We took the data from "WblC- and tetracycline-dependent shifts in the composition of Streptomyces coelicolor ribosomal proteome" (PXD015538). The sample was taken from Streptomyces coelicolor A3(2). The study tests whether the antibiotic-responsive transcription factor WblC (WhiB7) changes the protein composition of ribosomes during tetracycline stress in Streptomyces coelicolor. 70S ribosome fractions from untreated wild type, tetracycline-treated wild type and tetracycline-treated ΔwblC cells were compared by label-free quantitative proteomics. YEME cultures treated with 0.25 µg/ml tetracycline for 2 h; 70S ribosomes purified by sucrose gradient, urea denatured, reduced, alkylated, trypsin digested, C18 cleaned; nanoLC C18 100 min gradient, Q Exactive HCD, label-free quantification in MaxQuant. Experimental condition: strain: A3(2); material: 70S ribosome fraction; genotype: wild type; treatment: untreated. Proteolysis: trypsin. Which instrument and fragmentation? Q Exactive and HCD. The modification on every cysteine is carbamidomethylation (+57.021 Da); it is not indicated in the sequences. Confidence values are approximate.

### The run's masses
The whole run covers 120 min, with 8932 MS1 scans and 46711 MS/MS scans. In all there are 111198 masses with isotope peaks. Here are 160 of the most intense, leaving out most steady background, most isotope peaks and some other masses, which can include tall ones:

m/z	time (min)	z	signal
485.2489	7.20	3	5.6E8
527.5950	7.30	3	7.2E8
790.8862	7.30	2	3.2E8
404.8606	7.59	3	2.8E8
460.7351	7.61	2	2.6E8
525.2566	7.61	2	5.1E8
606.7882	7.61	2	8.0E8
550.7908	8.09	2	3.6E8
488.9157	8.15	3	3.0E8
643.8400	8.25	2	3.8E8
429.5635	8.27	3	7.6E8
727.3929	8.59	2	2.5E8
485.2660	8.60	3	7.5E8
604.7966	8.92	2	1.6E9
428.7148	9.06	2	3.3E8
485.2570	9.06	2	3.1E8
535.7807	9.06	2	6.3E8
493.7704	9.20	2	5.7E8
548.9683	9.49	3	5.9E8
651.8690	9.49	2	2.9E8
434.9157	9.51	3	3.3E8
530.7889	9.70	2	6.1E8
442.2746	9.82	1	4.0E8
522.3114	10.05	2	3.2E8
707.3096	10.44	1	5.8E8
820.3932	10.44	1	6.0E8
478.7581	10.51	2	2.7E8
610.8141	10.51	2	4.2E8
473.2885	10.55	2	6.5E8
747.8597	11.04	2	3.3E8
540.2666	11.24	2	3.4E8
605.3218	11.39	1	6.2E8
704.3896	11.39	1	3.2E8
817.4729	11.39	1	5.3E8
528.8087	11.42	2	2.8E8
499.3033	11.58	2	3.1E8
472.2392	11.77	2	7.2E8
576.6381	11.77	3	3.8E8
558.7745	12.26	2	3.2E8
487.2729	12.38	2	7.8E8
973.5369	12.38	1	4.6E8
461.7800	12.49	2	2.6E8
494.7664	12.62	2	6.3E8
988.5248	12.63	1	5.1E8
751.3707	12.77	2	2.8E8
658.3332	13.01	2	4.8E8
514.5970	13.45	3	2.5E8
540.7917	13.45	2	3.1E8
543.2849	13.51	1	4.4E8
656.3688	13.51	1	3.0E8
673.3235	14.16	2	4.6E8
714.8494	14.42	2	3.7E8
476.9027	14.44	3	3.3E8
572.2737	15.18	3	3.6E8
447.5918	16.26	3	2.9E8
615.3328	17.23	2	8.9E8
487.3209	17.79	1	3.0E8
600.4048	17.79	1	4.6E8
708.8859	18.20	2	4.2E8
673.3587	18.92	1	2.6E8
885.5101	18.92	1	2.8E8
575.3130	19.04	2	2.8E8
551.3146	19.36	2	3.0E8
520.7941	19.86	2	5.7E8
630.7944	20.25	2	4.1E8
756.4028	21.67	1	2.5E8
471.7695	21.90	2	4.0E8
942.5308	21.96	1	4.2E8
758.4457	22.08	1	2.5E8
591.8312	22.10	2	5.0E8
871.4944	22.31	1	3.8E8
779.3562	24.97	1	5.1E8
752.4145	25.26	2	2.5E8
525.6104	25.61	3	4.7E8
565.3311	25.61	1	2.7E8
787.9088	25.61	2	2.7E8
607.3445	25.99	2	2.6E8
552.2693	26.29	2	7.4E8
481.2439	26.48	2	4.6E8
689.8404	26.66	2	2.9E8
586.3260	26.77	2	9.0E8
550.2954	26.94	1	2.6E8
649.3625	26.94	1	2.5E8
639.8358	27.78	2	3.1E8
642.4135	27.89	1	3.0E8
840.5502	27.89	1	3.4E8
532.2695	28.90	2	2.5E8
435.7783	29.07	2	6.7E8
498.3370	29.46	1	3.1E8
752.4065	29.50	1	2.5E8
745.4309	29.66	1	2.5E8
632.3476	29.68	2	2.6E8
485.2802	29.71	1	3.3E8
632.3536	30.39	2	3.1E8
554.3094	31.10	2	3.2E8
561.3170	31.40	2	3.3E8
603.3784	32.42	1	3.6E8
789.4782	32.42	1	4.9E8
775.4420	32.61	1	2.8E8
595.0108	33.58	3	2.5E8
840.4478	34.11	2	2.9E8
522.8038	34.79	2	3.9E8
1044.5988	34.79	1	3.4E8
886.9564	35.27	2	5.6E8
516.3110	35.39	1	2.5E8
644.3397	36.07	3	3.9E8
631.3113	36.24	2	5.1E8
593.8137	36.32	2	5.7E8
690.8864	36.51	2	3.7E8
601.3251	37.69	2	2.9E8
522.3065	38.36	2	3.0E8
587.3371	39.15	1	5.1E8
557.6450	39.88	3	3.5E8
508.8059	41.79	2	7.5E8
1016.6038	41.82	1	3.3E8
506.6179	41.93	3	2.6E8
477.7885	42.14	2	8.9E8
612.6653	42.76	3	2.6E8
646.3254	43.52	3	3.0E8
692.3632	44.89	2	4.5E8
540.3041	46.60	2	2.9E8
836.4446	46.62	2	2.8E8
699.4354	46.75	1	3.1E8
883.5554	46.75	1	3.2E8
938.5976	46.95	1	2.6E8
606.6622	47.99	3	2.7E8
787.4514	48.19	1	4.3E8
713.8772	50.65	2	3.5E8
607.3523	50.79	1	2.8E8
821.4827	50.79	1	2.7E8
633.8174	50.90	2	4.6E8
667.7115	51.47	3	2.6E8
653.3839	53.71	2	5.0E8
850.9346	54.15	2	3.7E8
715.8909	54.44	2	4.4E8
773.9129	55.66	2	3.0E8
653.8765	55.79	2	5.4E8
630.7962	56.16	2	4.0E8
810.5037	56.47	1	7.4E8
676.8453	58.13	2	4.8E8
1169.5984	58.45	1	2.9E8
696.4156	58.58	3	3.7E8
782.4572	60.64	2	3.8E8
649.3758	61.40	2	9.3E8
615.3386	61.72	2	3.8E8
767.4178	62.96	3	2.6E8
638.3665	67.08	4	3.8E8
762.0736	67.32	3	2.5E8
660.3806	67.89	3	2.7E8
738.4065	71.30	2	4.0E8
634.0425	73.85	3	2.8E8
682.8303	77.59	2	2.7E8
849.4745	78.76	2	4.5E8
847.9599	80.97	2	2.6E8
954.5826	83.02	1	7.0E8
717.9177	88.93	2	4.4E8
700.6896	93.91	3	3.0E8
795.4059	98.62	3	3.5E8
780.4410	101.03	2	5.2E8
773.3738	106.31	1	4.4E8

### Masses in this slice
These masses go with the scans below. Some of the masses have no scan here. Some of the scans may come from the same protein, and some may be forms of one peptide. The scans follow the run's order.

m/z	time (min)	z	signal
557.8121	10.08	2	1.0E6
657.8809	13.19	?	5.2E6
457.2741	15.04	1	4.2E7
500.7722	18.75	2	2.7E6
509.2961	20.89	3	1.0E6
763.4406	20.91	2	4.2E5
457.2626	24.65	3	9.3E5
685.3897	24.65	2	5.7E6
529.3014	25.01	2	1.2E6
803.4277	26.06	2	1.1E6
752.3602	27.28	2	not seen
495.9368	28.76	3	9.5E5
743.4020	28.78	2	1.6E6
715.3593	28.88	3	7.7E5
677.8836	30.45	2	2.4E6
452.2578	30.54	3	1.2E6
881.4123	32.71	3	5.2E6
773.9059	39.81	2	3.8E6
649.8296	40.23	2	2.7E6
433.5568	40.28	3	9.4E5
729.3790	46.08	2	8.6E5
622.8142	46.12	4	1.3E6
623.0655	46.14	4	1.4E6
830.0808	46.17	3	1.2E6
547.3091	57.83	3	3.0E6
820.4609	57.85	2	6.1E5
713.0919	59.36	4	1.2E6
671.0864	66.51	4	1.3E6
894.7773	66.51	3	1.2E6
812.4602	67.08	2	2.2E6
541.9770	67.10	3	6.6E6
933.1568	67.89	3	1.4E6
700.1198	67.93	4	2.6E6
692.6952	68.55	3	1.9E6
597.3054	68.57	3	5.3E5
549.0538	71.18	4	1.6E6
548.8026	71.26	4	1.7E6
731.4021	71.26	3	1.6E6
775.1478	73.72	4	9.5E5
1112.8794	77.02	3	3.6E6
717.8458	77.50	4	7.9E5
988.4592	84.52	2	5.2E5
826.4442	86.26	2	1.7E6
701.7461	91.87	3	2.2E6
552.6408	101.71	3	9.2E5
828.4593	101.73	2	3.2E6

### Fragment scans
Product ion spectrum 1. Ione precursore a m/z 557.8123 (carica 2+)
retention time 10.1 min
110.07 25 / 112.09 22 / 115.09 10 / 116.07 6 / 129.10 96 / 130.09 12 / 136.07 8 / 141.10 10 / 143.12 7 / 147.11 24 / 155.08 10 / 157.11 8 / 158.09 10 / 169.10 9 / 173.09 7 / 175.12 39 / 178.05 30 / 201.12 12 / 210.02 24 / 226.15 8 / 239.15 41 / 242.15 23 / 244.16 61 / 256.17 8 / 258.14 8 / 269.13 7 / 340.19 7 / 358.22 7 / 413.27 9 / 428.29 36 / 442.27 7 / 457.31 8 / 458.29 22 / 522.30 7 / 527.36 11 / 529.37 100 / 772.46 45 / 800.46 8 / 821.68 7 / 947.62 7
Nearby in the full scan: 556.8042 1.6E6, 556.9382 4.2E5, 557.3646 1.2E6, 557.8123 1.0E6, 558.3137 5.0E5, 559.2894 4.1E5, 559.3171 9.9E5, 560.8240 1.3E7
Putative IDs: not identified

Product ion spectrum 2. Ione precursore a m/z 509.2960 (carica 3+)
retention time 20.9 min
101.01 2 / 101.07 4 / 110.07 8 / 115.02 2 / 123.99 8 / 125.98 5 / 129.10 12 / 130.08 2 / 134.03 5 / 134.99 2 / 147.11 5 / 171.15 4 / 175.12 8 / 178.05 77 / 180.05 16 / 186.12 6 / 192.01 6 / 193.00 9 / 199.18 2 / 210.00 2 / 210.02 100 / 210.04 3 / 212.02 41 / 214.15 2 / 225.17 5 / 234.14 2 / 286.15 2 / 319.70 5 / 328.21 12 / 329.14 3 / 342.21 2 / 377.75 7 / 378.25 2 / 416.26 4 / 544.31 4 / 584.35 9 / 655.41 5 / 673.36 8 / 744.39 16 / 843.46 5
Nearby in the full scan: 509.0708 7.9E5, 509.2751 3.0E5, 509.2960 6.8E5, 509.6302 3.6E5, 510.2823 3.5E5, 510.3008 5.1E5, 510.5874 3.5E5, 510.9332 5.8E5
Putative IDs: {"RLKGEVVAEQLQR": "90%"}
Source protein: Uncharacterized RNA methyltransferase SCO5901 (SCO5901, O54099)
Fragment ions:
101.07,imm Q
175.12,y(1)
286.15,y(2)-NH3
342.21,b(6)²⁺
416.26,y(3)
544.31,y(4)
584.35,b(5)
673.36,y(5)
744.39,y(6)
843.46,y(7)

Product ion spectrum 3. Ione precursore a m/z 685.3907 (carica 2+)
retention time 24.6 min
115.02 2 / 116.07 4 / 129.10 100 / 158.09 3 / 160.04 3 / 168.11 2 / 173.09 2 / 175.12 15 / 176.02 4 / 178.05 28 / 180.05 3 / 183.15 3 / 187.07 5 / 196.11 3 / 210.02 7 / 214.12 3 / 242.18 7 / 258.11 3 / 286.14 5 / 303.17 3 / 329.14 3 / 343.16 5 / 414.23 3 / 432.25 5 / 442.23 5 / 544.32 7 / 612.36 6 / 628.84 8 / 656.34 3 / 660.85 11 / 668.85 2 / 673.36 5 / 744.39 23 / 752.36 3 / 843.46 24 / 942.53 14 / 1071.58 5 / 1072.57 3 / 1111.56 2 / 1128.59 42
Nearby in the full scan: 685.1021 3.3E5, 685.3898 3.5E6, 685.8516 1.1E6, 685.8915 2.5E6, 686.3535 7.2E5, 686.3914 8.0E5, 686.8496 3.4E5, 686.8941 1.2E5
Relative to scan 2, the neutral mass is about 156.10 Da lighter. Recurring here: scan 2's y(1), y(4), y(5), y(6) and y(7).
Putative IDs: {"LKGEVVAEQLQR": "99%"}
Source protein: Uncharacterized RNA methyltransferase SCO5901 (SCO5901, O54099)
Fragment ions:
158.09,y(1)-NH3
175.12,y(1)
187.07,int. GE
242.18,b(2)
258.11,int. EQ
286.14,int. GEV
303.17,y(2)
329.14,int. AEQ
414.23,int. KGEV
442.23,int. AEQL
544.32,y(4)
628.84,y(11)²⁺
673.36,y(5)
744.39,y(6)
843.46,y(7)
942.53,y(8)
1071.58,y(9)
1111.56,y(10)-NH3
1128.59,y(10)

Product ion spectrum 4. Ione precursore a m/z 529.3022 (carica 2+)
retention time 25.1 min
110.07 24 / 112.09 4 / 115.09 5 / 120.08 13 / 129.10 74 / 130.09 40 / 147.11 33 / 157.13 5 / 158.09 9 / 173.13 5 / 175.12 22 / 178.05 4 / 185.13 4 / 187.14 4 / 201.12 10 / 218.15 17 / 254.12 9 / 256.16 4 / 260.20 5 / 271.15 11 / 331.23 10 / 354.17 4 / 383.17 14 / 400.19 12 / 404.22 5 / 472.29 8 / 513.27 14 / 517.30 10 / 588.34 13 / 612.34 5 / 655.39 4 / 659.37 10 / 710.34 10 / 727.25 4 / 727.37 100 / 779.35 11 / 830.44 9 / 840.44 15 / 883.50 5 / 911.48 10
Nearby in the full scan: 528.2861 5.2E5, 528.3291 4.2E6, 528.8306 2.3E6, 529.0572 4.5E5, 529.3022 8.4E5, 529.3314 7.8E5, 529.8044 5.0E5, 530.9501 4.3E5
Putative IDs: {"NREIVDLAK": "99%"}
Source protein: Penicillin-binding protein (SCO5039, Q9FBN9)
Fragment ions:
112.09,imm R-NH3
129.10,y(1)-H2O
130.09,y(1)-NH3
147.11,y(1)
157.13,int. LA-CO
185.13,int. LA
201.12,y(2)-NH3
218.15,y(2)
254.12,b(2)-NH3
271.15,b(2)
331.23,y(3)
383.17,b(3)-NH3
400.19,b(3)
472.29,y(8)²⁺
513.27,b(4)
612.34,b(5)
710.34,b(6)-NH3
727.37,b(6)
840.44,b(7)
883.50,a(8)
911.48,b(8)

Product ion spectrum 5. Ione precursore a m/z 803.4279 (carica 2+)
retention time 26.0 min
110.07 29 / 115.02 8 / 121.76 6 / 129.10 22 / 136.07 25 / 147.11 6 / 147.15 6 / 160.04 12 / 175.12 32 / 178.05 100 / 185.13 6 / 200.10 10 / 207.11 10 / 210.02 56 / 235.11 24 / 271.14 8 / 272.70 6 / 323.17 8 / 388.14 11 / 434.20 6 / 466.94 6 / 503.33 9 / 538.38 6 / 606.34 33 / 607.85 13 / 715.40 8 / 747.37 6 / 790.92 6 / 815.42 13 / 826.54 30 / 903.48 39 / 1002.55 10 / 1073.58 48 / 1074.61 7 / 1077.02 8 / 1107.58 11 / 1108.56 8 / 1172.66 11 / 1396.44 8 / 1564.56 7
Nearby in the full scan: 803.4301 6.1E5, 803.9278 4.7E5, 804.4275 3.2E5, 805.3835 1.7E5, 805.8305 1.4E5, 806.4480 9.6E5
Putative IDs: {"YAAQVAVSTPDSKLR": "99%"}
Source protein: UDP-N-acetylglucosamine--N-acetylmuramyl-(pentapeptide) pyrophosphoryl-undecaprenol N-acetylglucosamine transferase (murG, Q9ZBA5)
Fragment ions:
136.07,imm Y
175.12,y(1)
207.11,a(2)
235.11,b(2)
271.14,int. AAQ
434.20,b(4)
715.40,y(6)
903.48,y(8)
1002.55,y(9)
1073.58,y(10)
1172.66,y(11)

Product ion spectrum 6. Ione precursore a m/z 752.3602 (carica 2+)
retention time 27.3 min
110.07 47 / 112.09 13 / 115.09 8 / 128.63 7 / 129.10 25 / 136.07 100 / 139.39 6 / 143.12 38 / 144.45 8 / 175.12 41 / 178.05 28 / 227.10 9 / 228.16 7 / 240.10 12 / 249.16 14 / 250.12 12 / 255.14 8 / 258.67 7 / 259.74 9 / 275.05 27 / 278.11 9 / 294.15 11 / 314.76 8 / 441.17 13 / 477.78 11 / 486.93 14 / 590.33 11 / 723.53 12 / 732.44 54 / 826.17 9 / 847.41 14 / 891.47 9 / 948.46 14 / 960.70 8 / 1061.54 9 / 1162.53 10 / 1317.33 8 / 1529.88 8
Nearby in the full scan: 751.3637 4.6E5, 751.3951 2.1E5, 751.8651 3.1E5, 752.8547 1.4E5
Putative IDs: {"NYYLTQEQTVSR via the M+2 peak": "90%"}
Source protein: Penicillin-binding protein (SCO5039, Q9FBN9)
Fragment ions:
112.09,imm R-NH3
136.07,imm Y
175.12,y(1)
250.12,a(2)
278.11,b(2)
441.17,b(3)
590.33,y(5)
847.41,y(7)
948.46,y(8)
1061.54,y(9)

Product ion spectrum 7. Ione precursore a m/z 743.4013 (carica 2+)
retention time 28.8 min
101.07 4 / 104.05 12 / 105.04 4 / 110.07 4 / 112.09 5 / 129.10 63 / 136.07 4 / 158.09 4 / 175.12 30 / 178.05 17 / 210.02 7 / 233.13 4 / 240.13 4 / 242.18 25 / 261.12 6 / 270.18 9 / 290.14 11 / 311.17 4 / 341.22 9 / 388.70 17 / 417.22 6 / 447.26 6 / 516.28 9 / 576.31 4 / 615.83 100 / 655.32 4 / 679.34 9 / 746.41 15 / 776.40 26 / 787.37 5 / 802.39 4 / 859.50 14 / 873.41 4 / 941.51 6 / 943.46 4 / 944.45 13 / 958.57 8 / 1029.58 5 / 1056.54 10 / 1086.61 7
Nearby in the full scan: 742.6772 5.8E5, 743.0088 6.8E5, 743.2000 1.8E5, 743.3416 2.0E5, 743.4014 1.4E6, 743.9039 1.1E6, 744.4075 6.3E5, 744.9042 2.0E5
Putative IDs: {"VGDQGAVLGIESGKR": "99%"}
Source protein: Uncharacterized RNA methyltransferase SCO5901 (SCO5901, O54099)
Fragment ions:
101.07,imm Q
112.09,imm R-NH3
129.10,a(2)
158.09,y(1)-NH3
175.12,y(1)
270.18,int. VLG
341.22,int. GAVL
447.26,y(4)
576.31,y(5)
746.41,y(7)
859.50,y(8)
958.57,y(9)
1029.58,y(10)
1086.61,y(11)

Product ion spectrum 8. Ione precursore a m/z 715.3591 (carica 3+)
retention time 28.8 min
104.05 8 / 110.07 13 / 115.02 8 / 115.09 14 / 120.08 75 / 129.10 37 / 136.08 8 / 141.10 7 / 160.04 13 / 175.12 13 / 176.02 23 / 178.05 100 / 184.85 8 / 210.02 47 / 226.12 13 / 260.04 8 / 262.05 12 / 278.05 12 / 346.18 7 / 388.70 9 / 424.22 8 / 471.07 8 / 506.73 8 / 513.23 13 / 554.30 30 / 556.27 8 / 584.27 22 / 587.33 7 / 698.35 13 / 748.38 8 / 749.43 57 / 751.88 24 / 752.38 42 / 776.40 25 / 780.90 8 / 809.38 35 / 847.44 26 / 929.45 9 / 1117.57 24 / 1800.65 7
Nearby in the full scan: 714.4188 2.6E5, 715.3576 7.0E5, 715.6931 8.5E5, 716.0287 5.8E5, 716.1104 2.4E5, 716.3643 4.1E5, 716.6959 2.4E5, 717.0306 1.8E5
Putative IDs: unknown

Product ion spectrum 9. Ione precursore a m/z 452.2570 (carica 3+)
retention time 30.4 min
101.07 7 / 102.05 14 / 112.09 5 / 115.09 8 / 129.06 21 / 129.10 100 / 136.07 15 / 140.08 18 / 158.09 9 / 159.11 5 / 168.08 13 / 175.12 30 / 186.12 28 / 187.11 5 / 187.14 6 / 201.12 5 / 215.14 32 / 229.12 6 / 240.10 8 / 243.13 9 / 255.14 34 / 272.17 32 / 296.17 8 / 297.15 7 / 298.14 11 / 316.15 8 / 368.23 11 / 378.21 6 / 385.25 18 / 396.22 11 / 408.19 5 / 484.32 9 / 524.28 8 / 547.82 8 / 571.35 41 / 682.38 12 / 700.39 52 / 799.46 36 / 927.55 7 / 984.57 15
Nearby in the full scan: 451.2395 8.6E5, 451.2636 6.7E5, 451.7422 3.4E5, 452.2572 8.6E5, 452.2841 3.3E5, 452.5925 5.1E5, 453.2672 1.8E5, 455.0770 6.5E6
Putative IDs: {"IEQGKVESVLPR": "99%"}
Source protein: Uncharacterized RNA methyltransferase SCO5901 (SCO5901, O54099)
Fragment ions:
101.07,imm Q
102.05,imm E
112.09,imm R-NH3
158.09,y(1)-NH3
159.11,int. SV-CO
175.12,y(1)
186.12,int. GK
187.11,int. SV
201.12,int. VE-CO
215.14,a(2)
229.12,int. VE
243.13,b(2)
255.14,y(2)-NH3
272.17,y(2)
298.14,int. VES-H2O
316.15,int. VES
368.23,y(3)-NH3
385.25,y(3)
484.32,y(4)
547.82,y(10)-H2O²⁺
571.35,y(5)
682.38,y(6)-H2O
700.39,y(6)
799.46,y(7)
927.55,y(8)
984.57,y(9)

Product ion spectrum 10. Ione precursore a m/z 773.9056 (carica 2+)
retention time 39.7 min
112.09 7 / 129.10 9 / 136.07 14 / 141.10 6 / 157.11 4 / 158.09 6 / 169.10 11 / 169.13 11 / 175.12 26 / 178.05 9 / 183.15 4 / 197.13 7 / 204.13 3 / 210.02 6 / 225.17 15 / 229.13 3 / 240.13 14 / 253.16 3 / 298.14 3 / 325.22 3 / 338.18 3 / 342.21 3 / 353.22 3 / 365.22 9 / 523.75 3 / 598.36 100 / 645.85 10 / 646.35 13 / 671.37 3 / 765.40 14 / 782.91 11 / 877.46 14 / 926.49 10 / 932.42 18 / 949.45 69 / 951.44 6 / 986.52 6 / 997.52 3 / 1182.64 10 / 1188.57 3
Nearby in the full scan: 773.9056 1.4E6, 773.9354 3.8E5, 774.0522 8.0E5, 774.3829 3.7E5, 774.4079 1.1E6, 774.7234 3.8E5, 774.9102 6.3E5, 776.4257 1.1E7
Putative IDs: {"RIAYVACDPAALAR": "90%"}
Source protein: Uncharacterized RNA methyltransferase SCO5901 (SCO5901, O54099)
Fragment ions:
112.09,imm R-NH3
136.07,imm Y
141.10,int. PA-CO
157.11,y(1)-H2O
158.09,y(1)-NH3
169.10,int. PA
175.12,y(1)
229.13,y(2)-NH3
240.13,int. PAA
253.16,b(2)-NH3
342.21,y(3)-NH3
523.75,b(9)²⁺
598.36,y(6)
932.42,b(8)-NH3
949.45,b(8)
1188.57,b(11)
Probable co-eluting peptide: VGVPPVAPGTPAEVAGK (2+, m/z 773.43): y(2) 204.13, b(4) 353.22, y(7) 671.37, y(10) 926.49, y(11) 997.52

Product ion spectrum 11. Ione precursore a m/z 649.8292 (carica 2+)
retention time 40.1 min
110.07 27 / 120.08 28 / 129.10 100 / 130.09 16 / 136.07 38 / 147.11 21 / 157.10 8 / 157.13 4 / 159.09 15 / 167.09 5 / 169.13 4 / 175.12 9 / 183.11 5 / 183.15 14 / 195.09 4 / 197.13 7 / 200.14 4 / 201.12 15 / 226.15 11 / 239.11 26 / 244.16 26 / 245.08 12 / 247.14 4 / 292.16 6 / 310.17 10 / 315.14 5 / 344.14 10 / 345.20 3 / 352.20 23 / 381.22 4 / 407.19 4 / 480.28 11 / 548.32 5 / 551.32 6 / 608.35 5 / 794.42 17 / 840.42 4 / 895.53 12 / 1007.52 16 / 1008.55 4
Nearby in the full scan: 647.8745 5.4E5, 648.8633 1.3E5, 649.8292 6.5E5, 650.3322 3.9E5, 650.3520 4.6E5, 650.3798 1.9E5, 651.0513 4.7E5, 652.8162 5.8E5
Putative IDs: {"VGSGGFWQVHPK": "99%"}
Source protein: Uncharacterized RNA methyltransferase SCO5901 (SCO5901, O54099)
Fragment ions:
110.07,imm H
120.08,imm F
129.10,a(2)
130.09,y(1)-NH3
147.11,y(1)
157.10,b(2)
159.09,imm W
226.15,y(2)-H2O
244.16,y(2)
315.14,int. WQ
381.22,y(3)
480.28,y(4)
608.35,y(5)
794.42,y(6)

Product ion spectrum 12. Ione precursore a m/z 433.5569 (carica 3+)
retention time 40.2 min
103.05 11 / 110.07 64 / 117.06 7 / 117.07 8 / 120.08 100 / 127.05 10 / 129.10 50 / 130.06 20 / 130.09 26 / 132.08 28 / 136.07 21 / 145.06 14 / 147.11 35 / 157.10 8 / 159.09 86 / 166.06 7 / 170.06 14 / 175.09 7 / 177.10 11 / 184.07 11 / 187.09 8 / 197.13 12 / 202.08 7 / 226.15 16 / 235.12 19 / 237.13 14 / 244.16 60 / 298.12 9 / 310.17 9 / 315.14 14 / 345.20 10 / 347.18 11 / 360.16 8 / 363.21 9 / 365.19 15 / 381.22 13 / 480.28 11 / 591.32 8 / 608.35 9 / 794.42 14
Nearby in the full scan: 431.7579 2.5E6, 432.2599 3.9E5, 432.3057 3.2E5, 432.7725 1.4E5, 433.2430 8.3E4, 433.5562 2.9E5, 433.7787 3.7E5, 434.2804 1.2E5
Same neutral mass as scan 11, in a different charge state and at about the same time. Recurring here: that scan's b(2), y(1), y(2), y(3), y(4), y(5) and y(6).
Putative IDs: {"VGSGGFWQVHPK": "99%"}
Source protein: Uncharacterized RNA methyltransferase SCO5901 (SCO5901, O54099)
Fragment ions:
110.07,imm H
117.07,int. GS-CO
120.08,imm F
127.05,int. GS-H2O
129.10,a(2)
130.09,y(1)-NH3
145.06,int. GS
147.11,y(1)
157.10,b(2)
159.09,imm W
184.07,int. GSG-H2O
202.08,int. GSG
226.15,y(2)-H2O
235.12,int. HP
237.13,int. VH
244.16,y(2)
315.14,int. WQ
363.21,y(3)-H2O
365.19,int. QVH
381.22,y(3)
480.28,y(4)
591.32,y(5)-NH3
608.35,y(5)
794.42,y(6)

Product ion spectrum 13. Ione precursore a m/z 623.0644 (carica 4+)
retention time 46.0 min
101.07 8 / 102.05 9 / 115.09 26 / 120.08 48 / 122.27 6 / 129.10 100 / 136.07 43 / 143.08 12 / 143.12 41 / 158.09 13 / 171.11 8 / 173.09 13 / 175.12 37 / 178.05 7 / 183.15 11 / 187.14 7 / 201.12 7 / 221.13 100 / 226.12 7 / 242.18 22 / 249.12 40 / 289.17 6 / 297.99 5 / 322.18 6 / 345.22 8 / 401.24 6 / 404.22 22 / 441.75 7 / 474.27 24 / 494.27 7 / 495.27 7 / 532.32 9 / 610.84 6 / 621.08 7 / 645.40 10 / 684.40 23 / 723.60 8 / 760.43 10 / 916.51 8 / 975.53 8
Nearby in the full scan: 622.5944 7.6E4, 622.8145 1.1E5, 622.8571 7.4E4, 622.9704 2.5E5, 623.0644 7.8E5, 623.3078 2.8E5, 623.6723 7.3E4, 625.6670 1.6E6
Putative IDs: {"TFVAAENKTFYNDAGVDLKGTAR via the M+1 peak": "90%"}
Source protein: Penicillin-binding protein (SCO5039, Q9FBN9)
Fragment ions:
102.05,imm E
115.09,int. AA-CO
120.08,imm F
136.07,imm Y
143.08,int. AA
143.12,int. VA-CO
158.09,y(1)-NH3
171.11,int. VA
173.09,int. TA
175.12,y(1)
221.13,a(2)
242.18,int. LK
249.12,b(2)
404.22,y(4)
494.27,y(10)²⁺
532.32,y(5)
645.40,y(6)
760.43,y(7)
916.51,y(9)

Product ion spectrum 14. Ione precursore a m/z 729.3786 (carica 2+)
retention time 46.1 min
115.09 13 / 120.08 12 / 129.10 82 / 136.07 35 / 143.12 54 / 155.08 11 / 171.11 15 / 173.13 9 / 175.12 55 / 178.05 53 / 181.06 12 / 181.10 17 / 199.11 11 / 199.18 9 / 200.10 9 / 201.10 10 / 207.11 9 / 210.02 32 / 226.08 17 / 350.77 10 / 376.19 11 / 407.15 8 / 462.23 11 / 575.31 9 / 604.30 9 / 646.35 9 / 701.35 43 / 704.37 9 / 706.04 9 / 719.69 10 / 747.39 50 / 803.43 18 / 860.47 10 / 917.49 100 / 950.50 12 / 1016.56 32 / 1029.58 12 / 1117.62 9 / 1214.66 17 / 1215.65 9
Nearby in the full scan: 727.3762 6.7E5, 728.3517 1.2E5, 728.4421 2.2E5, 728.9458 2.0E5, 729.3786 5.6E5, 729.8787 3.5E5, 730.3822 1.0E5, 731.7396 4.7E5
Putative IDs: {"QDPTVGITALGTER": "99%"}
Source protein: UDP-N-acetylglucosamine--N-acetylmuramyl-(pentapeptide) pyrophosphoryl-undecaprenol N-acetylglucosamine transferase (murG, Q9ZBA5)
Fragment ions:
175.12,y(1)
226.08,b(2)-H2O
462.23,y(4)
575.31,y(5)
646.35,y(6)
747.39,y(7)
860.47,y(8)
917.49,y(9)
1016.56,y(10)
1117.62,y(11)
1214.66,y(12)

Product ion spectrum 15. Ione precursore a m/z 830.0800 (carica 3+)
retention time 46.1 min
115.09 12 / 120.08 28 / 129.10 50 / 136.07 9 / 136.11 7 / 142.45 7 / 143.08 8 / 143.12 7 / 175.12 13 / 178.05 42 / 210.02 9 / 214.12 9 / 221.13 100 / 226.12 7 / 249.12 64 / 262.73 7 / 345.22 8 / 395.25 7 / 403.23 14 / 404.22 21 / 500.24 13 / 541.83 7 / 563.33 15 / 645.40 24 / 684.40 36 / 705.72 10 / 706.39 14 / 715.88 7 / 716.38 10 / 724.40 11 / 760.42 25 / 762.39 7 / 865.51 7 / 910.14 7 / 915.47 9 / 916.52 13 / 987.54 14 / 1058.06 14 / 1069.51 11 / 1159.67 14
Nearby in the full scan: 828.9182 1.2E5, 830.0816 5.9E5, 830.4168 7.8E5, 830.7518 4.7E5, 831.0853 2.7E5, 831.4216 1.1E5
Putative IDs: {"TFVAAENKTFYNDAGVDLKGTAR": "90%"}
Source protein: Penicillin-binding protein (SCO5039, Q9FBN9)
Fragment ions:
115.09,int. AA-CO
120.08,imm F
136.07,imm Y
143.08,int. AA
175.12,y(1)
221.13,a(2)
249.12,b(2)
404.22,y(4)
645.40,y(6)
760.42,y(7)
916.52,y(9)
987.54,y(10)

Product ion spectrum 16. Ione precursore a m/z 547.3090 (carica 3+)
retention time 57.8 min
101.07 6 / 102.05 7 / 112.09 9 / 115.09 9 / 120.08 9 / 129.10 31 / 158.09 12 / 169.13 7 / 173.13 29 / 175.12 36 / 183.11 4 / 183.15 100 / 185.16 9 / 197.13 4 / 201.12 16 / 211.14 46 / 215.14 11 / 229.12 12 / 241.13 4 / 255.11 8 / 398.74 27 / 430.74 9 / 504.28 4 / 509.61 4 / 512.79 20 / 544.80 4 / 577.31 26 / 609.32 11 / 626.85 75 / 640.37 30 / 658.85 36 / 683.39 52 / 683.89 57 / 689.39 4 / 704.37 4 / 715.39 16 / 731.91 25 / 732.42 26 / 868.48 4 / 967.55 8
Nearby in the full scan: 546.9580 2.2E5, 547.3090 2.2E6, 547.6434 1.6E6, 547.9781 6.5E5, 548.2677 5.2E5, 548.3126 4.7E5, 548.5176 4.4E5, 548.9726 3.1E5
Putative IDs: {"LPIVELDRPVSVM[+15.9949]R": "99%"}
Source protein: Uncharacterized RNA methyltransferase SCO5901 (SCO5901, O54099)
Fragment ions:
102.05,imm E
112.09,imm R-NH3
158.09,y(1)-NH3
175.12,y(1)
183.15,a(2)
211.14,b(2)
398.74,y(7)-CH4SO²⁺
430.74,y(7)²⁺
509.61,y(13)³⁺
512.79,y(9)-CH4SO²⁺
544.80,y(9)²⁺
577.31,y(10)-CH4SO²⁺
609.32,y(10)²⁺
626.85,y(11)-CH4SO²⁺
640.37,y(6)-CH4SO
658.85,y(11)²⁺
683.39,y(12)-CH4SO²⁺
683.89,y(12)-CH4SO²⁺ M+1
704.37,y(6)
715.39,y(12)²⁺

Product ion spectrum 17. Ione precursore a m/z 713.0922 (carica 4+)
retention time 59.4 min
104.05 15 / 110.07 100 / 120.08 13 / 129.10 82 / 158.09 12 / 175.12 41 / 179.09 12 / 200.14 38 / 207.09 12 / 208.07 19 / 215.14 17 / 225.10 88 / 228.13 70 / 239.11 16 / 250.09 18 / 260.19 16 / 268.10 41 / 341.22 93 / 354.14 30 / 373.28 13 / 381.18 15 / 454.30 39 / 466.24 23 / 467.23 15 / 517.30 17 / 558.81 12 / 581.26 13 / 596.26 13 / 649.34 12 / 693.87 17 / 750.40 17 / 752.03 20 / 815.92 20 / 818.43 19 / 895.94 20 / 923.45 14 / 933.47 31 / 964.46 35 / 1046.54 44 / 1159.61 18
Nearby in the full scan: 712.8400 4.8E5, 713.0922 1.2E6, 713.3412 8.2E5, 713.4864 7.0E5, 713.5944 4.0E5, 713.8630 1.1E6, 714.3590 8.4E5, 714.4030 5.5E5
Putative IDs: {"SHEIEPIDHCMIAAEGVSELGIERR via the M+1 peak": "90%"}
Source protein: Uncharacterized RNA methyltransferase SCO5901 (SCO5901, O54099)
Fragment ions:
104.05,imm M
110.07,imm H
158.09,y(1)-NH3
175.12,y(1)
207.09,b(2)-H2O
225.10,b(2)
354.14,b(3)
596.26,b(5)
649.34,y(12)-H2O²⁺
693.87,y(13)²⁺
750.40,y(14)²⁺
815.92,y(15)²⁺
895.94,y(16)²⁺
964.46,y(17)²⁺

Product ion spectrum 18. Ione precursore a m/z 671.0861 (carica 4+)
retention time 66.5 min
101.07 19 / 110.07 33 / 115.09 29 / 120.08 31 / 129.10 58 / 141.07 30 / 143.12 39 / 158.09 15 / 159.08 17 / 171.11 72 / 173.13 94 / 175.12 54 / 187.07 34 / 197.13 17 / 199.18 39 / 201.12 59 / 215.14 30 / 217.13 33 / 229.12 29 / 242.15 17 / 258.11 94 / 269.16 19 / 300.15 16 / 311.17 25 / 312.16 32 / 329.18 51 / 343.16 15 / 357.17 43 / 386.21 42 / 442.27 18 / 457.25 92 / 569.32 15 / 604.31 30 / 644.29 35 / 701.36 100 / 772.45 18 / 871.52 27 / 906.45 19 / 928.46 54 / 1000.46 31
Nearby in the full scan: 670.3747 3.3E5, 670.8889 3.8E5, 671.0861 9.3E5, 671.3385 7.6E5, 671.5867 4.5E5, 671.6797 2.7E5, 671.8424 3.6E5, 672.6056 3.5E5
Putative IDs: {"ADAVEILDPSKDRIEAPCPFAGPGR": "90%"}
Source protein: Uncharacterized RNA methyltransferase SCO5901 (SCO5901, O54099)
Fragment ions:
120.08,imm F
158.09,y(1)-NH3
159.08,a(2)
175.12,y(1)
187.07,b(2)
258.11,b(3)
300.15,int. AVE
312.16,y(3)-NH3
357.17,b(4)
386.21,y(4)
457.25,y(5)
604.31,y(6)
701.36,y(7)
906.45,b(9)-H2O

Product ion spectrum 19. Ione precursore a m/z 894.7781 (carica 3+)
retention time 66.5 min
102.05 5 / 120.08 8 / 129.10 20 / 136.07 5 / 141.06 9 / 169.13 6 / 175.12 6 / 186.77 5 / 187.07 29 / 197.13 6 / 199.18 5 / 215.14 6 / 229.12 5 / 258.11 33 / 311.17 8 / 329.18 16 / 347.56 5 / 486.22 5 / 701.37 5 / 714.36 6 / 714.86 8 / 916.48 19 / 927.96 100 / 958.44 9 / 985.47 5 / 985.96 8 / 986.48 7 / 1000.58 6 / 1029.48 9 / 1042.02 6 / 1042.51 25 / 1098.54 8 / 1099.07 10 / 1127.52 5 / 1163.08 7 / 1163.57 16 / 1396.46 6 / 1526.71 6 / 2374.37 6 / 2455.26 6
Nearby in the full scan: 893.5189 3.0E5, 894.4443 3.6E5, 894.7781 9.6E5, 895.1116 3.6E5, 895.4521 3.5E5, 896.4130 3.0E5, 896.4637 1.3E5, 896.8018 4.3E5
Putative IDs: {"ADAVEILDPSKDRIEAPCPFAGPGR via the M+1 peak": "99%"}
Source protein: Uncharacterized RNA methyltransferase SCO5901 (SCO5901, O54099)
Fragment ions:
102.05,imm E
120.08,imm F
175.12,y(1)
187.07,b(2)
229.12,int. VE
258.11,b(3)
486.22,b(5)
701.37,y(7)
714.36,y(13)²⁺
714.86,y(13)²⁺ M+1
927.96,y(17)²⁺
958.44,y(9)
985.47,y(18)²⁺
1029.48,y(10)
1042.02,y(19)²⁺
1042.51,y(19)²⁺ M+1
1163.08,y(21)²⁺

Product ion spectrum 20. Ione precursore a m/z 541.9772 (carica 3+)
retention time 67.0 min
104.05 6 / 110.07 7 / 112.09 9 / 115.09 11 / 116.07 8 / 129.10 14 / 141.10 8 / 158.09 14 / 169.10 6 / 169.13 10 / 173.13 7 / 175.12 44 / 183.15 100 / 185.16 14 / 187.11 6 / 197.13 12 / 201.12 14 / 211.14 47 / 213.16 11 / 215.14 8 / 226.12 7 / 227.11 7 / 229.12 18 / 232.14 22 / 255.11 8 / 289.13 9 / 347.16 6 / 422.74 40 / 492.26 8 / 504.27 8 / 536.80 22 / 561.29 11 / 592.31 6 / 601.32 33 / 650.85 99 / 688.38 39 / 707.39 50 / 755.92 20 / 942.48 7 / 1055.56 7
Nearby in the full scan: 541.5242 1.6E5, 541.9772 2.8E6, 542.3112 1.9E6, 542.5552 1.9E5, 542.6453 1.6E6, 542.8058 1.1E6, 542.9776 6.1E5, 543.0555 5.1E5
Relative to scan 16, the neutral mass is about 16.00 Da lighter. The peaks in common include scan 16's b(2) and y(1). Shifted by that mass, divided by the ion's charge: scan 16's y(6) to 688.38, y(7)²⁺ to 422.74, y(9)²⁺ to 536.80, y(10)²⁺ to 601.32, y(11)²⁺ to 650.85.
Putative IDs: {"LPIVELDRPVSVMR": "99%"}
Source protein: Uncharacterized RNA methyltransferase SCO5901 (SCO5901, O54099)
Fragment ions:
104.05,imm M
112.09,imm R-NH3
158.09,y(1)-NH3
169.10,int. VS-H2O
169.13,int. PV-CO
175.12,y(1)
183.15,a(2)
185.16,int. IV-CO
187.11,int. VS
197.13,int. PV
201.12,int. VE-CO
211.14,b(2)
213.16,int. IV
229.12,int. VE
289.13,y(2)-NH3
422.74,y(7)²⁺
492.26,y(4)
536.80,y(9)²⁺
592.31,y(10)-H2O²⁺
601.32,y(10)²⁺
650.85,y(11)²⁺
688.38,y(6)
707.39,y(12)²⁺
755.92,y(13)²⁺
942.48,y(8)-NH3
1055.56,y(9)-NH3

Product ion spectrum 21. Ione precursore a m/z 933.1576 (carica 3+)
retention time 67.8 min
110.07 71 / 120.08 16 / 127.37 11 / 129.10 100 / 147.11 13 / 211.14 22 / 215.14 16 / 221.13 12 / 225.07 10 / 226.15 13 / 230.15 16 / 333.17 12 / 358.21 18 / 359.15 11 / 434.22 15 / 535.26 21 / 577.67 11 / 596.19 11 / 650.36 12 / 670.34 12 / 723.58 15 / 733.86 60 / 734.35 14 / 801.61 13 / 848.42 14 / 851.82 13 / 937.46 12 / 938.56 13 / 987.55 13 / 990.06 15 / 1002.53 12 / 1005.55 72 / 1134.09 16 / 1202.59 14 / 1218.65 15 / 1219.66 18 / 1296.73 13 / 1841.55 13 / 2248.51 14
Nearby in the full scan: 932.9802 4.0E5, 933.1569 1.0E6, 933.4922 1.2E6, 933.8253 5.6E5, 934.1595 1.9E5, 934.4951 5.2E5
Putative IDs: {"STGGTKPATLETGHQINVPLFITTGEK": "90%"}
Source protein: Elongation factor P (efp, Q9KXQ9)
Fragment ions:
110.07,imm H
120.08,imm F
129.10,y(1)-H2O
147.11,y(1)
333.17,y(3)
358.21,int. PLF
434.22,y(4)
535.26,y(5)
733.86,b(15)²⁺
987.55,y(9)-H2O
1005.55,y(9)
1218.65,y(11)
1219.66,y(11) M+1

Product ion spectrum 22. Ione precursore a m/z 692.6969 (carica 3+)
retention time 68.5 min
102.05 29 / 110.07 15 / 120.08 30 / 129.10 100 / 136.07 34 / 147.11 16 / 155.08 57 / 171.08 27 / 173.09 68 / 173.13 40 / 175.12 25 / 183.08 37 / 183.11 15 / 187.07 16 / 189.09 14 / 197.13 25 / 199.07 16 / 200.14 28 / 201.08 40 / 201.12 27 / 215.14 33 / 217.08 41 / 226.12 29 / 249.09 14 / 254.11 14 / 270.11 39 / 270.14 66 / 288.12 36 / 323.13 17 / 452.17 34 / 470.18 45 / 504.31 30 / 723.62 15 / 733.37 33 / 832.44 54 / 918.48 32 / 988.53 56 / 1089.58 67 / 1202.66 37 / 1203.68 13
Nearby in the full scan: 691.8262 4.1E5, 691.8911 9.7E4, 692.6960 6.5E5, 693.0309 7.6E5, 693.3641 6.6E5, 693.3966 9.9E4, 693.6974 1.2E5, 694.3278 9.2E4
Putative IDs: {"EAADTVTSVLTGVVNDGTAKK": "90%"}
Source protein: Penicillin-binding protein (SCO5039, Q9FBN9)
Fragment ions:
102.05,a(1)
129.10,y(1)-H2O
147.11,y(1)
173.09,a(2)
183.08,b(2)-H2O
201.08,b(2)
254.11,b(3)-H2O
270.11,int. ADT-H2O
288.12,int. ADT
470.18,b(5)-H2O
504.31,y(5)
733.37,y(7)
832.44,y(8)
988.53,y(10)
1089.58,y(11)
1202.66,y(12)

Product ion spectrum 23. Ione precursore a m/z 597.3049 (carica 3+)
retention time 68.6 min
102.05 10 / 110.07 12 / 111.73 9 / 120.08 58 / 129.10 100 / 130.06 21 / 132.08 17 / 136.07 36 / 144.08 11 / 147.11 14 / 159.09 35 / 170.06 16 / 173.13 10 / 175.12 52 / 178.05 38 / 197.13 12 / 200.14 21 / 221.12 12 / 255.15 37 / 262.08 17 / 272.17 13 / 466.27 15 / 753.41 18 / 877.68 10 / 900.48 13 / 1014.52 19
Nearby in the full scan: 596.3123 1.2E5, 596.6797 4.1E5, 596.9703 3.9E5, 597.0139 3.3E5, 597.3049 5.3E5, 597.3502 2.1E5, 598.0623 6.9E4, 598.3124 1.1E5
Putative IDs: not identified

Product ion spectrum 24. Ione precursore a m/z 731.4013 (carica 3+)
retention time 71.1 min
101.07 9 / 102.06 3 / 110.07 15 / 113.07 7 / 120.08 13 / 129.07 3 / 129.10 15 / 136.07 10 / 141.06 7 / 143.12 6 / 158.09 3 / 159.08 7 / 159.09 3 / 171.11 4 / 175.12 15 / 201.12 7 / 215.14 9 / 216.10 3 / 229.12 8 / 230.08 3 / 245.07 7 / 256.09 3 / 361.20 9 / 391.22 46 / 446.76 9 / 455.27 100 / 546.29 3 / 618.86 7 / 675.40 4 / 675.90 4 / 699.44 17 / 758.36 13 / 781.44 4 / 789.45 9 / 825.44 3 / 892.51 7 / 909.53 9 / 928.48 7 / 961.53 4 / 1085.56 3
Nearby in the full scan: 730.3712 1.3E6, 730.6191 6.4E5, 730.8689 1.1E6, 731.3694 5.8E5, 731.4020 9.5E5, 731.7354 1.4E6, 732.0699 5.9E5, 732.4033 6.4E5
Putative IDs: {"TGIDEVDLIVLDPPRAGAGRK": "90%"}
Source protein: Uncharacterized RNA methyltransferase SCO5901 (SCO5901, O54099)
Fragment ions:
102.06,imm E
129.10,y(1)-H2O
141.06,b(2)-H2O
159.08,b(2)
446.76,y(9)-NH3²⁺
455.27,y(9)²⁺
618.86,y(12)²⁺
675.40,y(13)²⁺
675.90,y(13)²⁺ M+1
789.45,y(15)²⁺
892.51,y(9)-NH3
909.53,y(9)

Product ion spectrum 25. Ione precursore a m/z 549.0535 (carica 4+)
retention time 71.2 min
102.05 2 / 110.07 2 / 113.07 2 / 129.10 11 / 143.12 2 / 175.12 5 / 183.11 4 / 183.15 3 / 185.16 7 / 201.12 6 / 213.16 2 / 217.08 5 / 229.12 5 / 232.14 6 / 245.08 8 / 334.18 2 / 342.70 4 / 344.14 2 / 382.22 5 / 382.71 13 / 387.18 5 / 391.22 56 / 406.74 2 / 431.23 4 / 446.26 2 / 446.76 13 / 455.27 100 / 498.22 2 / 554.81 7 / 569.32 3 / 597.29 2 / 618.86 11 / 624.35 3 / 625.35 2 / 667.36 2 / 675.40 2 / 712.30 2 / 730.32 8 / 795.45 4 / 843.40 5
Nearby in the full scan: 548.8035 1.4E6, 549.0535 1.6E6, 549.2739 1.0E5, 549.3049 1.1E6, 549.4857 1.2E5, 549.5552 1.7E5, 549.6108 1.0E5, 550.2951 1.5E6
Putative IDs: {"TGIDEVDLIVLDPPRAGAGRK via the M+1 peak": "90%"}
Source protein: Uncharacterized RNA methyltransferase SCO5901 (SCO5901, O54099)
Fragment ions:
102.05,imm E
129.10,y(1)-H2O
185.16,int. IV-CO
201.12,int. ID-CO
213.16,int. IV
217.08,int. DE-CO
229.12,int. ID
245.08,int. DE
344.14,int. DEV
382.22,int. PRAG
387.18,b(4)
406.74,y(8)²⁺
446.76,y(9)-NH3²⁺
455.27,y(9)²⁺
498.22,b(5)-H2O
569.32,y(11)²⁺
597.29,b(6)-H2O
618.86,y(12)²⁺
675.40,y(13)²⁺
712.30,b(7)-H2O
730.32,b(7)
795.45,y(8)-NH3
843.40,b(8)

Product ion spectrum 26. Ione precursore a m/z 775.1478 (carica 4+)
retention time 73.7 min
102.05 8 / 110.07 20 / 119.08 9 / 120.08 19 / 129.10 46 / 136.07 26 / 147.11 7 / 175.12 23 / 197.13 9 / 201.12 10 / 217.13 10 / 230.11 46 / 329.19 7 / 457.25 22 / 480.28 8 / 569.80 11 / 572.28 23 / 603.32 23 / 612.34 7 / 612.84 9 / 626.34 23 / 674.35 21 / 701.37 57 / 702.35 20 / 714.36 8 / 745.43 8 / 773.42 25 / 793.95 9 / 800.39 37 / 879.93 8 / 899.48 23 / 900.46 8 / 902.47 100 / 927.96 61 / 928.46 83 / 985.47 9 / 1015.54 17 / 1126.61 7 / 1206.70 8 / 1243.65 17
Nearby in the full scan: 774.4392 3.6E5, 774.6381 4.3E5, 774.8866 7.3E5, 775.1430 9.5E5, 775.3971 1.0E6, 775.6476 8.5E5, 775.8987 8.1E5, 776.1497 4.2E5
Relative to scan 18, the neutral mass is about 416.25 Da heavier. The peaks in common include that scan's y(1), y(5) and y(7). Shifted by that mass: scan 18's b(2) to 603.32 (b(5) here), b(3) to 674.35 (b(6) here), b(4) to 773.42 (b(7) here).
Putative IDs: {"FLRADAVEILDPSKDRIEAPCPFAGPGR": "90%"}
Source protein: Uncharacterized RNA methyltransferase SCO5901 (SCO5901, O54099)
Fragment ions:
102.05,imm E
120.08,imm F
175.12,y(1)
329.19,y(3)
457.25,y(5)
603.32,b(5)
674.35,b(6)
701.37,y(7)
714.36,y(13)²⁺
745.43,a(7)
773.42,b(7)
902.47,b(8)
927.96,y(17)²⁺
928.46,y(17)²⁺ M+1
985.47,y(18)²⁺
1015.54,b(9)
1243.65,b(11)

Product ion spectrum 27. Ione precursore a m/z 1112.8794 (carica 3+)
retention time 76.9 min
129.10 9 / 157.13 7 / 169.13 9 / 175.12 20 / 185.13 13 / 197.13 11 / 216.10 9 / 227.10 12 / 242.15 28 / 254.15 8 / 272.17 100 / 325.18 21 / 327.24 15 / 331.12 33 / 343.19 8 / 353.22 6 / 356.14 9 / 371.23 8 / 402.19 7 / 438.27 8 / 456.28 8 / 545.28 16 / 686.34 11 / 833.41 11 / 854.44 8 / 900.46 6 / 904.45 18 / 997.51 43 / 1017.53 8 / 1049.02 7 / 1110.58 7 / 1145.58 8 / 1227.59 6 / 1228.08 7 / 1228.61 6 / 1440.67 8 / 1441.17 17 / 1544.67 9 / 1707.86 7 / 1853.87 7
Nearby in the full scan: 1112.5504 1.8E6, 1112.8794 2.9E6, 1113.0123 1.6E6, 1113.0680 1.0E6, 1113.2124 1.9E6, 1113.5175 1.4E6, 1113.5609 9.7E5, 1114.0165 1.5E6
Putative IDs: {"LAGLTPEEAGWDGTVMPAEGDKLPAGQVPSWR via the M+1 peak": "85%"}
Source protein: Uncharacterized RNA methyltransferase SCO5901 (SCO5901, O54099)
Fragment ions:
157.13,a(2)
175.12,y(1)
185.13,b(2)
242.15,b(3)
325.18,int. QVP
343.19,int. AGLT
356.14,int. PEE
438.27,b(5)-H2O
456.28,b(5)
545.28,y(4)
854.44,y(16)²⁺
900.46,y(8)
997.51,y(9)
1110.58,y(10)
1227.59,y(23)²⁺
1440.67,y(27)²⁺
1441.17,y(27)²⁺ M+1
1707.86,y(16)

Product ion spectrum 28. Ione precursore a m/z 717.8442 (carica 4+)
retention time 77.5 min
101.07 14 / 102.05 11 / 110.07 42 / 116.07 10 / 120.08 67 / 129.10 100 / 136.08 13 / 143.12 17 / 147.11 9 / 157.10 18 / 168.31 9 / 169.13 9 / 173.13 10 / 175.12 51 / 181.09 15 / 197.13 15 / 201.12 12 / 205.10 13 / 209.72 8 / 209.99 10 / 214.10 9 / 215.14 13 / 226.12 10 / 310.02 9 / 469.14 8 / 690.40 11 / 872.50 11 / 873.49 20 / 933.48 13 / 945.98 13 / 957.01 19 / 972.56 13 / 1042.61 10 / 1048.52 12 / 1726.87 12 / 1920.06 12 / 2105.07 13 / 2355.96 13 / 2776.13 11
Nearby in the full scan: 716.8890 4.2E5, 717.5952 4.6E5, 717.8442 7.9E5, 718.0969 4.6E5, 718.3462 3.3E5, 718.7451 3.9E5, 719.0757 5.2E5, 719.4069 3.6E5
Putative IDs: no confident match

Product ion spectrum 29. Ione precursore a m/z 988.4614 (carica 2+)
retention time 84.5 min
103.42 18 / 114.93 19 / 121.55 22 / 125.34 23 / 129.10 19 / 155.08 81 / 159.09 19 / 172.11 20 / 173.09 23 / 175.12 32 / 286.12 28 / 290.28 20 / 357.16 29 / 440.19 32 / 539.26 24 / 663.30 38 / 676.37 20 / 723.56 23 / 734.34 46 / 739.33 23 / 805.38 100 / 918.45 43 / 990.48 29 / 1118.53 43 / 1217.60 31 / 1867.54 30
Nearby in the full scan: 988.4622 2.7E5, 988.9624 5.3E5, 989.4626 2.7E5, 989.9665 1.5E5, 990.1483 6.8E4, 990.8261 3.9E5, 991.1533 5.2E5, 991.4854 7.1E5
Putative IDs: {"DWPGMATVEAIAATGSQDR": "90%"}
Source protein: Uncharacterized RNA methyltransferase SCO5901 (SCO5901, O54099)
Fragment ions:
155.08,int. PG
159.09,imm W
173.09,int. AT
175.12,y(1)
286.12,int. PGM
663.30,y(6)
734.34,y(7)
805.38,y(8)
918.45,y(9)
1118.53,y(11)
1217.60,y(12)

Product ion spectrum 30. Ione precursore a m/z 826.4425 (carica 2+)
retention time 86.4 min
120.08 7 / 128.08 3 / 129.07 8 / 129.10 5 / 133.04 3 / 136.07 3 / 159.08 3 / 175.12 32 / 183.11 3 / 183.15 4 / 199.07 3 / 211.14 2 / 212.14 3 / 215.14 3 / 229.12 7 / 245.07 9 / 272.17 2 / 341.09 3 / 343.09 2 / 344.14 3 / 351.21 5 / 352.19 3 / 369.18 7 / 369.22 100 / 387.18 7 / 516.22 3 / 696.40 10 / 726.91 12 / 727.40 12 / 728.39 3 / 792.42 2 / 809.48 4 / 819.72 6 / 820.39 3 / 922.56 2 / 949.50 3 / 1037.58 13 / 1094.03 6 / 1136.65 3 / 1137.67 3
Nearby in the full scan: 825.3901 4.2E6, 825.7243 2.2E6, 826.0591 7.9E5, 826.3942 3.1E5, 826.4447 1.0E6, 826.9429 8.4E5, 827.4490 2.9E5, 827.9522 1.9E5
Putative IDs: {"TGIDEVDLIVLDPPR": "99%"}
Source protein: Uncharacterized RNA methyltransferase SCO5901 (SCO5901, O54099)
Fragment ions:
159.08,b(2)
175.12,y(1)
229.12,int. ID
245.07,int. DE
272.17,y(2)
344.14,int. DEV
351.21,y(3)-H2O
352.19,y(3)-NH3
369.18,b(4)-H2O
369.22,y(3)
387.18,b(4)
516.22,b(5)
696.40,y(6)
809.48,y(7)
922.56,y(8)
1037.58,y(9)
1136.65,y(10)

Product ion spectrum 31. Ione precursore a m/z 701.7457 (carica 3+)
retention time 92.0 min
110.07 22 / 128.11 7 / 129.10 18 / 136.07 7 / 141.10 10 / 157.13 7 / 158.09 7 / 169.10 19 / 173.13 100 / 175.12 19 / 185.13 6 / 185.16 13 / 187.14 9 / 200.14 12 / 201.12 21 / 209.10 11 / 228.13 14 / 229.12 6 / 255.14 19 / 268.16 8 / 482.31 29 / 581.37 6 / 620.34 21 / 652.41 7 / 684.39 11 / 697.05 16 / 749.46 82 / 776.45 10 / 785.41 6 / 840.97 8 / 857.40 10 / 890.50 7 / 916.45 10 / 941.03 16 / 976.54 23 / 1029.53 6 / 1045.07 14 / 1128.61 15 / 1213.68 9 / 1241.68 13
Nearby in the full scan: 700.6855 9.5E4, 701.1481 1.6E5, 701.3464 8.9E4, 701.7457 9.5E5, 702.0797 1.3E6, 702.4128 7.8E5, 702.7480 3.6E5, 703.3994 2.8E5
Putative IDs: {"LVPERGYELALIPAVPLPR": "90%"}
Source protein: UDP-N-acetylglucosamine--N-acetylmuramyl-(pentapeptide) pyrophosphoryl-undecaprenol N-acetylglucosamine transferase (murG, Q9ZBA5)
Fragment ions:
136.07,imm Y
158.09,y(1)-NH3
175.12,y(1)
185.16,a(2)
255.14,y(2)-NH3
268.16,int. PAV
482.31,y(4)
581.37,y(5)
652.41,y(6)
749.46,y(7)
1213.68,a(11)
1241.68,b(11)

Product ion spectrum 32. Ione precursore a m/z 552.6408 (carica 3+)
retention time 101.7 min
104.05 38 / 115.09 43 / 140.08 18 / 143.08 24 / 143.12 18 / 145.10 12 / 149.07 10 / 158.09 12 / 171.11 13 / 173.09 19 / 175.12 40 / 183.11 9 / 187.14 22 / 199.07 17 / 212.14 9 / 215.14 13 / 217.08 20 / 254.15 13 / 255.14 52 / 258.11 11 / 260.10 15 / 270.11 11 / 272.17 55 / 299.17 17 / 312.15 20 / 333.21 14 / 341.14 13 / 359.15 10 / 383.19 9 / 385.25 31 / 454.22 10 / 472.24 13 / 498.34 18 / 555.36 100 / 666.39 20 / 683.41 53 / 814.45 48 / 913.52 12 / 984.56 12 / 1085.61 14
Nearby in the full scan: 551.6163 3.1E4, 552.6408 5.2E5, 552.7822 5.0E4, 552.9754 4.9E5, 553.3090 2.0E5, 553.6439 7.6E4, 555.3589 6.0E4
Putative IDs: {"AADTLVTAVMQGLLPR": "99%"}
Source protein: Uncharacterized RNA methyltransferase SCO5901 (SCO5901, O54099)
Fragment ions:
104.05,imm M
115.09,a(2)
143.08,b(2)
143.12,int. AV-CO
145.10,int. TA-CO
158.09,y(1)-NH3
171.11,int. AV
173.09,int. TA
175.12,y(1)
187.14,int. TL-CO
199.07,int. DT-H2O
215.14,int. TL
217.08,int. DT
255.14,y(2)-NH3
258.11,b(3)
260.10,int. MQ
272.17,y(2)
299.17,int. QGL
341.14,b(4)-H2O
359.15,b(4)
385.25,y(3)
454.22,b(5)-H2O
472.24,b(5)
498.34,y(4)
555.36,y(5)
666.39,y(6)-NH3
683.41,y(6)
814.45,y(7)
913.52,y(8)
984.56,y(9)
1085.61,y(10)

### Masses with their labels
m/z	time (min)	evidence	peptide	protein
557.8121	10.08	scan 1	not assigned	-
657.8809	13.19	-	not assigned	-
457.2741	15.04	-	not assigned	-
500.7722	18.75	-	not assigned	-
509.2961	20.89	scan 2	RLKGEVVAEQLQR	SCO5901
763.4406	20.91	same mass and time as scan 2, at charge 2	RLKGEVVAEQLQR	SCO5901
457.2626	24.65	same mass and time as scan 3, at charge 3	LKGEVVAEQLQR	SCO5901
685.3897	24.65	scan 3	LKGEVVAEQLQR	SCO5901
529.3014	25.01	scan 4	NREIVDLAK	Penicillin-binding protein (Q9FBN9)
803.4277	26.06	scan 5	YAAQVAVSTPDSKLR	murG
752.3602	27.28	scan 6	NYYLTQEQTVSR via the M+2 peak	Penicillin-binding protein (Q9FBN9)
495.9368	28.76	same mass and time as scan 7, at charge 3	VGDQGAVLGIESGKR	SCO5901
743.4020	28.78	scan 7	VGDQGAVLGIESGKR	SCO5901
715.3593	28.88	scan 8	not assigned	-
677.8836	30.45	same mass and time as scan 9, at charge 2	IEQGKVESVLPR	SCO5901
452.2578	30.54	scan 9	IEQGKVESVLPR	SCO5901
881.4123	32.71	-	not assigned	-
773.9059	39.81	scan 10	RIAYVACDPAALAR	SCO5901
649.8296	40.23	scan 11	VGSGGFWQVHPK	SCO5901
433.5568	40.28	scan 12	VGSGGFWQVHPK	SCO5901
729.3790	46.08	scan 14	QDPTVGITALGTER	murG
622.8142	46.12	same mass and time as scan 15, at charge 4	TFVAAENKTFYNDAGVDLKGTAR	Penicillin-binding protein (Q9FBN9)
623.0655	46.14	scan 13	TFVAAENKTFYNDAGVDLKGTAR via the M+1 peak	Penicillin-binding protein (Q9FBN9)
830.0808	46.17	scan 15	TFVAAENKTFYNDAGVDLKGTAR	Penicillin-binding protein (Q9FBN9)
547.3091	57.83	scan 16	LPIVELDRPVSVM[+15.9949]R	SCO5901
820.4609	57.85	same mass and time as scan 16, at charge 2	LPIVELDRPVSVM[+15.9949]R	SCO5901
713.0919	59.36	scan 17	SHEIEPIDHCMIAAEGVSELGIERR via the M+1 peak	SCO5901
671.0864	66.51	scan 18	ADAVEILDPSKDRIEAPCPFAGPGR	SCO5901
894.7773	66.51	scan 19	ADAVEILDPSKDRIEAPCPFAGPGR via the M+1 peak	SCO5901
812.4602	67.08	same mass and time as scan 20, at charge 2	LPIVELDRPVSVMR	SCO5901
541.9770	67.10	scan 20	LPIVELDRPVSVMR	SCO5901
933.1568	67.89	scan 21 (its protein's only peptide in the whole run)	STGGTKPATLETGHQINVPLFITTGEK	efp (rests on one peptide)
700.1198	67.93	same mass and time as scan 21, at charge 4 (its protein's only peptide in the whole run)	STGGTKPATLETGHQINVPLFITTGEK	efp (rests on one peptide)
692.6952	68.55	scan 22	EAADTVTSVLTGVVNDGTAKK	Penicillin-binding protein (Q9FBN9)
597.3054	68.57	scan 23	not assigned	-
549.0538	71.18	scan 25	TGIDEVDLIVLDPPRAGAGRK via the M+1 peak	SCO5901
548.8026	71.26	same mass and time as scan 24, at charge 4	TGIDEVDLIVLDPPRAGAGRK	SCO5901
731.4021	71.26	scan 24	TGIDEVDLIVLDPPRAGAGRK	SCO5901
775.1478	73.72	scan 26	FLRADAVEILDPSKDRIEAPCPFAGPGR	SCO5901
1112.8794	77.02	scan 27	LAGLTPEEAGWDGTVMPAEGDKLPAGQVPSWR via the M+1 peak	SCO5901
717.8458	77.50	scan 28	not assigned	-
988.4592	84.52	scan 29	DWPGMATVEAIAATGSQDR	SCO5901
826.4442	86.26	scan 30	TGIDEVDLIVLDPPR	SCO5901
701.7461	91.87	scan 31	LVPERGYELALIPAVPLPR	murG
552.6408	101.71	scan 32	AADTLVTAVMQGLLPR	SCO5901
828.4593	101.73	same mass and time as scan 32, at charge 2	AADTLVTAVMQGLLPR	SCO5901

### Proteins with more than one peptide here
- Scans 2, 3, 7, 9, 10, 11, 12, 16, 17, 18, 19, 20, 24, 25, 26, 27, 29, 30 and 32: 15 peptides of Uncharacterized RNA methyltransferase SCO5901 (SCO5901, O54099). These scans cover residues 77-104, 120-164, 184-227, 239-252, 280-307, 330-344, 361-393 and 405-418 of its 458 residues.
- Scans 4, 6, 13, 15 and 22: 4 peptides of Penicillin-binding protein (SCO5039, Q9FBN9). These scans cover residues 42-50, 58-80, 104-115 and 514-534 of its 716 residues.
- Scans 5, 14 and 31: 3 peptides of UDP-N-acetylglucosamine--N-acetylmuramyl-(pentapeptide) pyrophosphoryl-undecaprenol N-acetylglucosamine transferase (murG, Q9ZBA5). These scans cover residues 27-40, 46-64 and 137-151 of its 364 residues.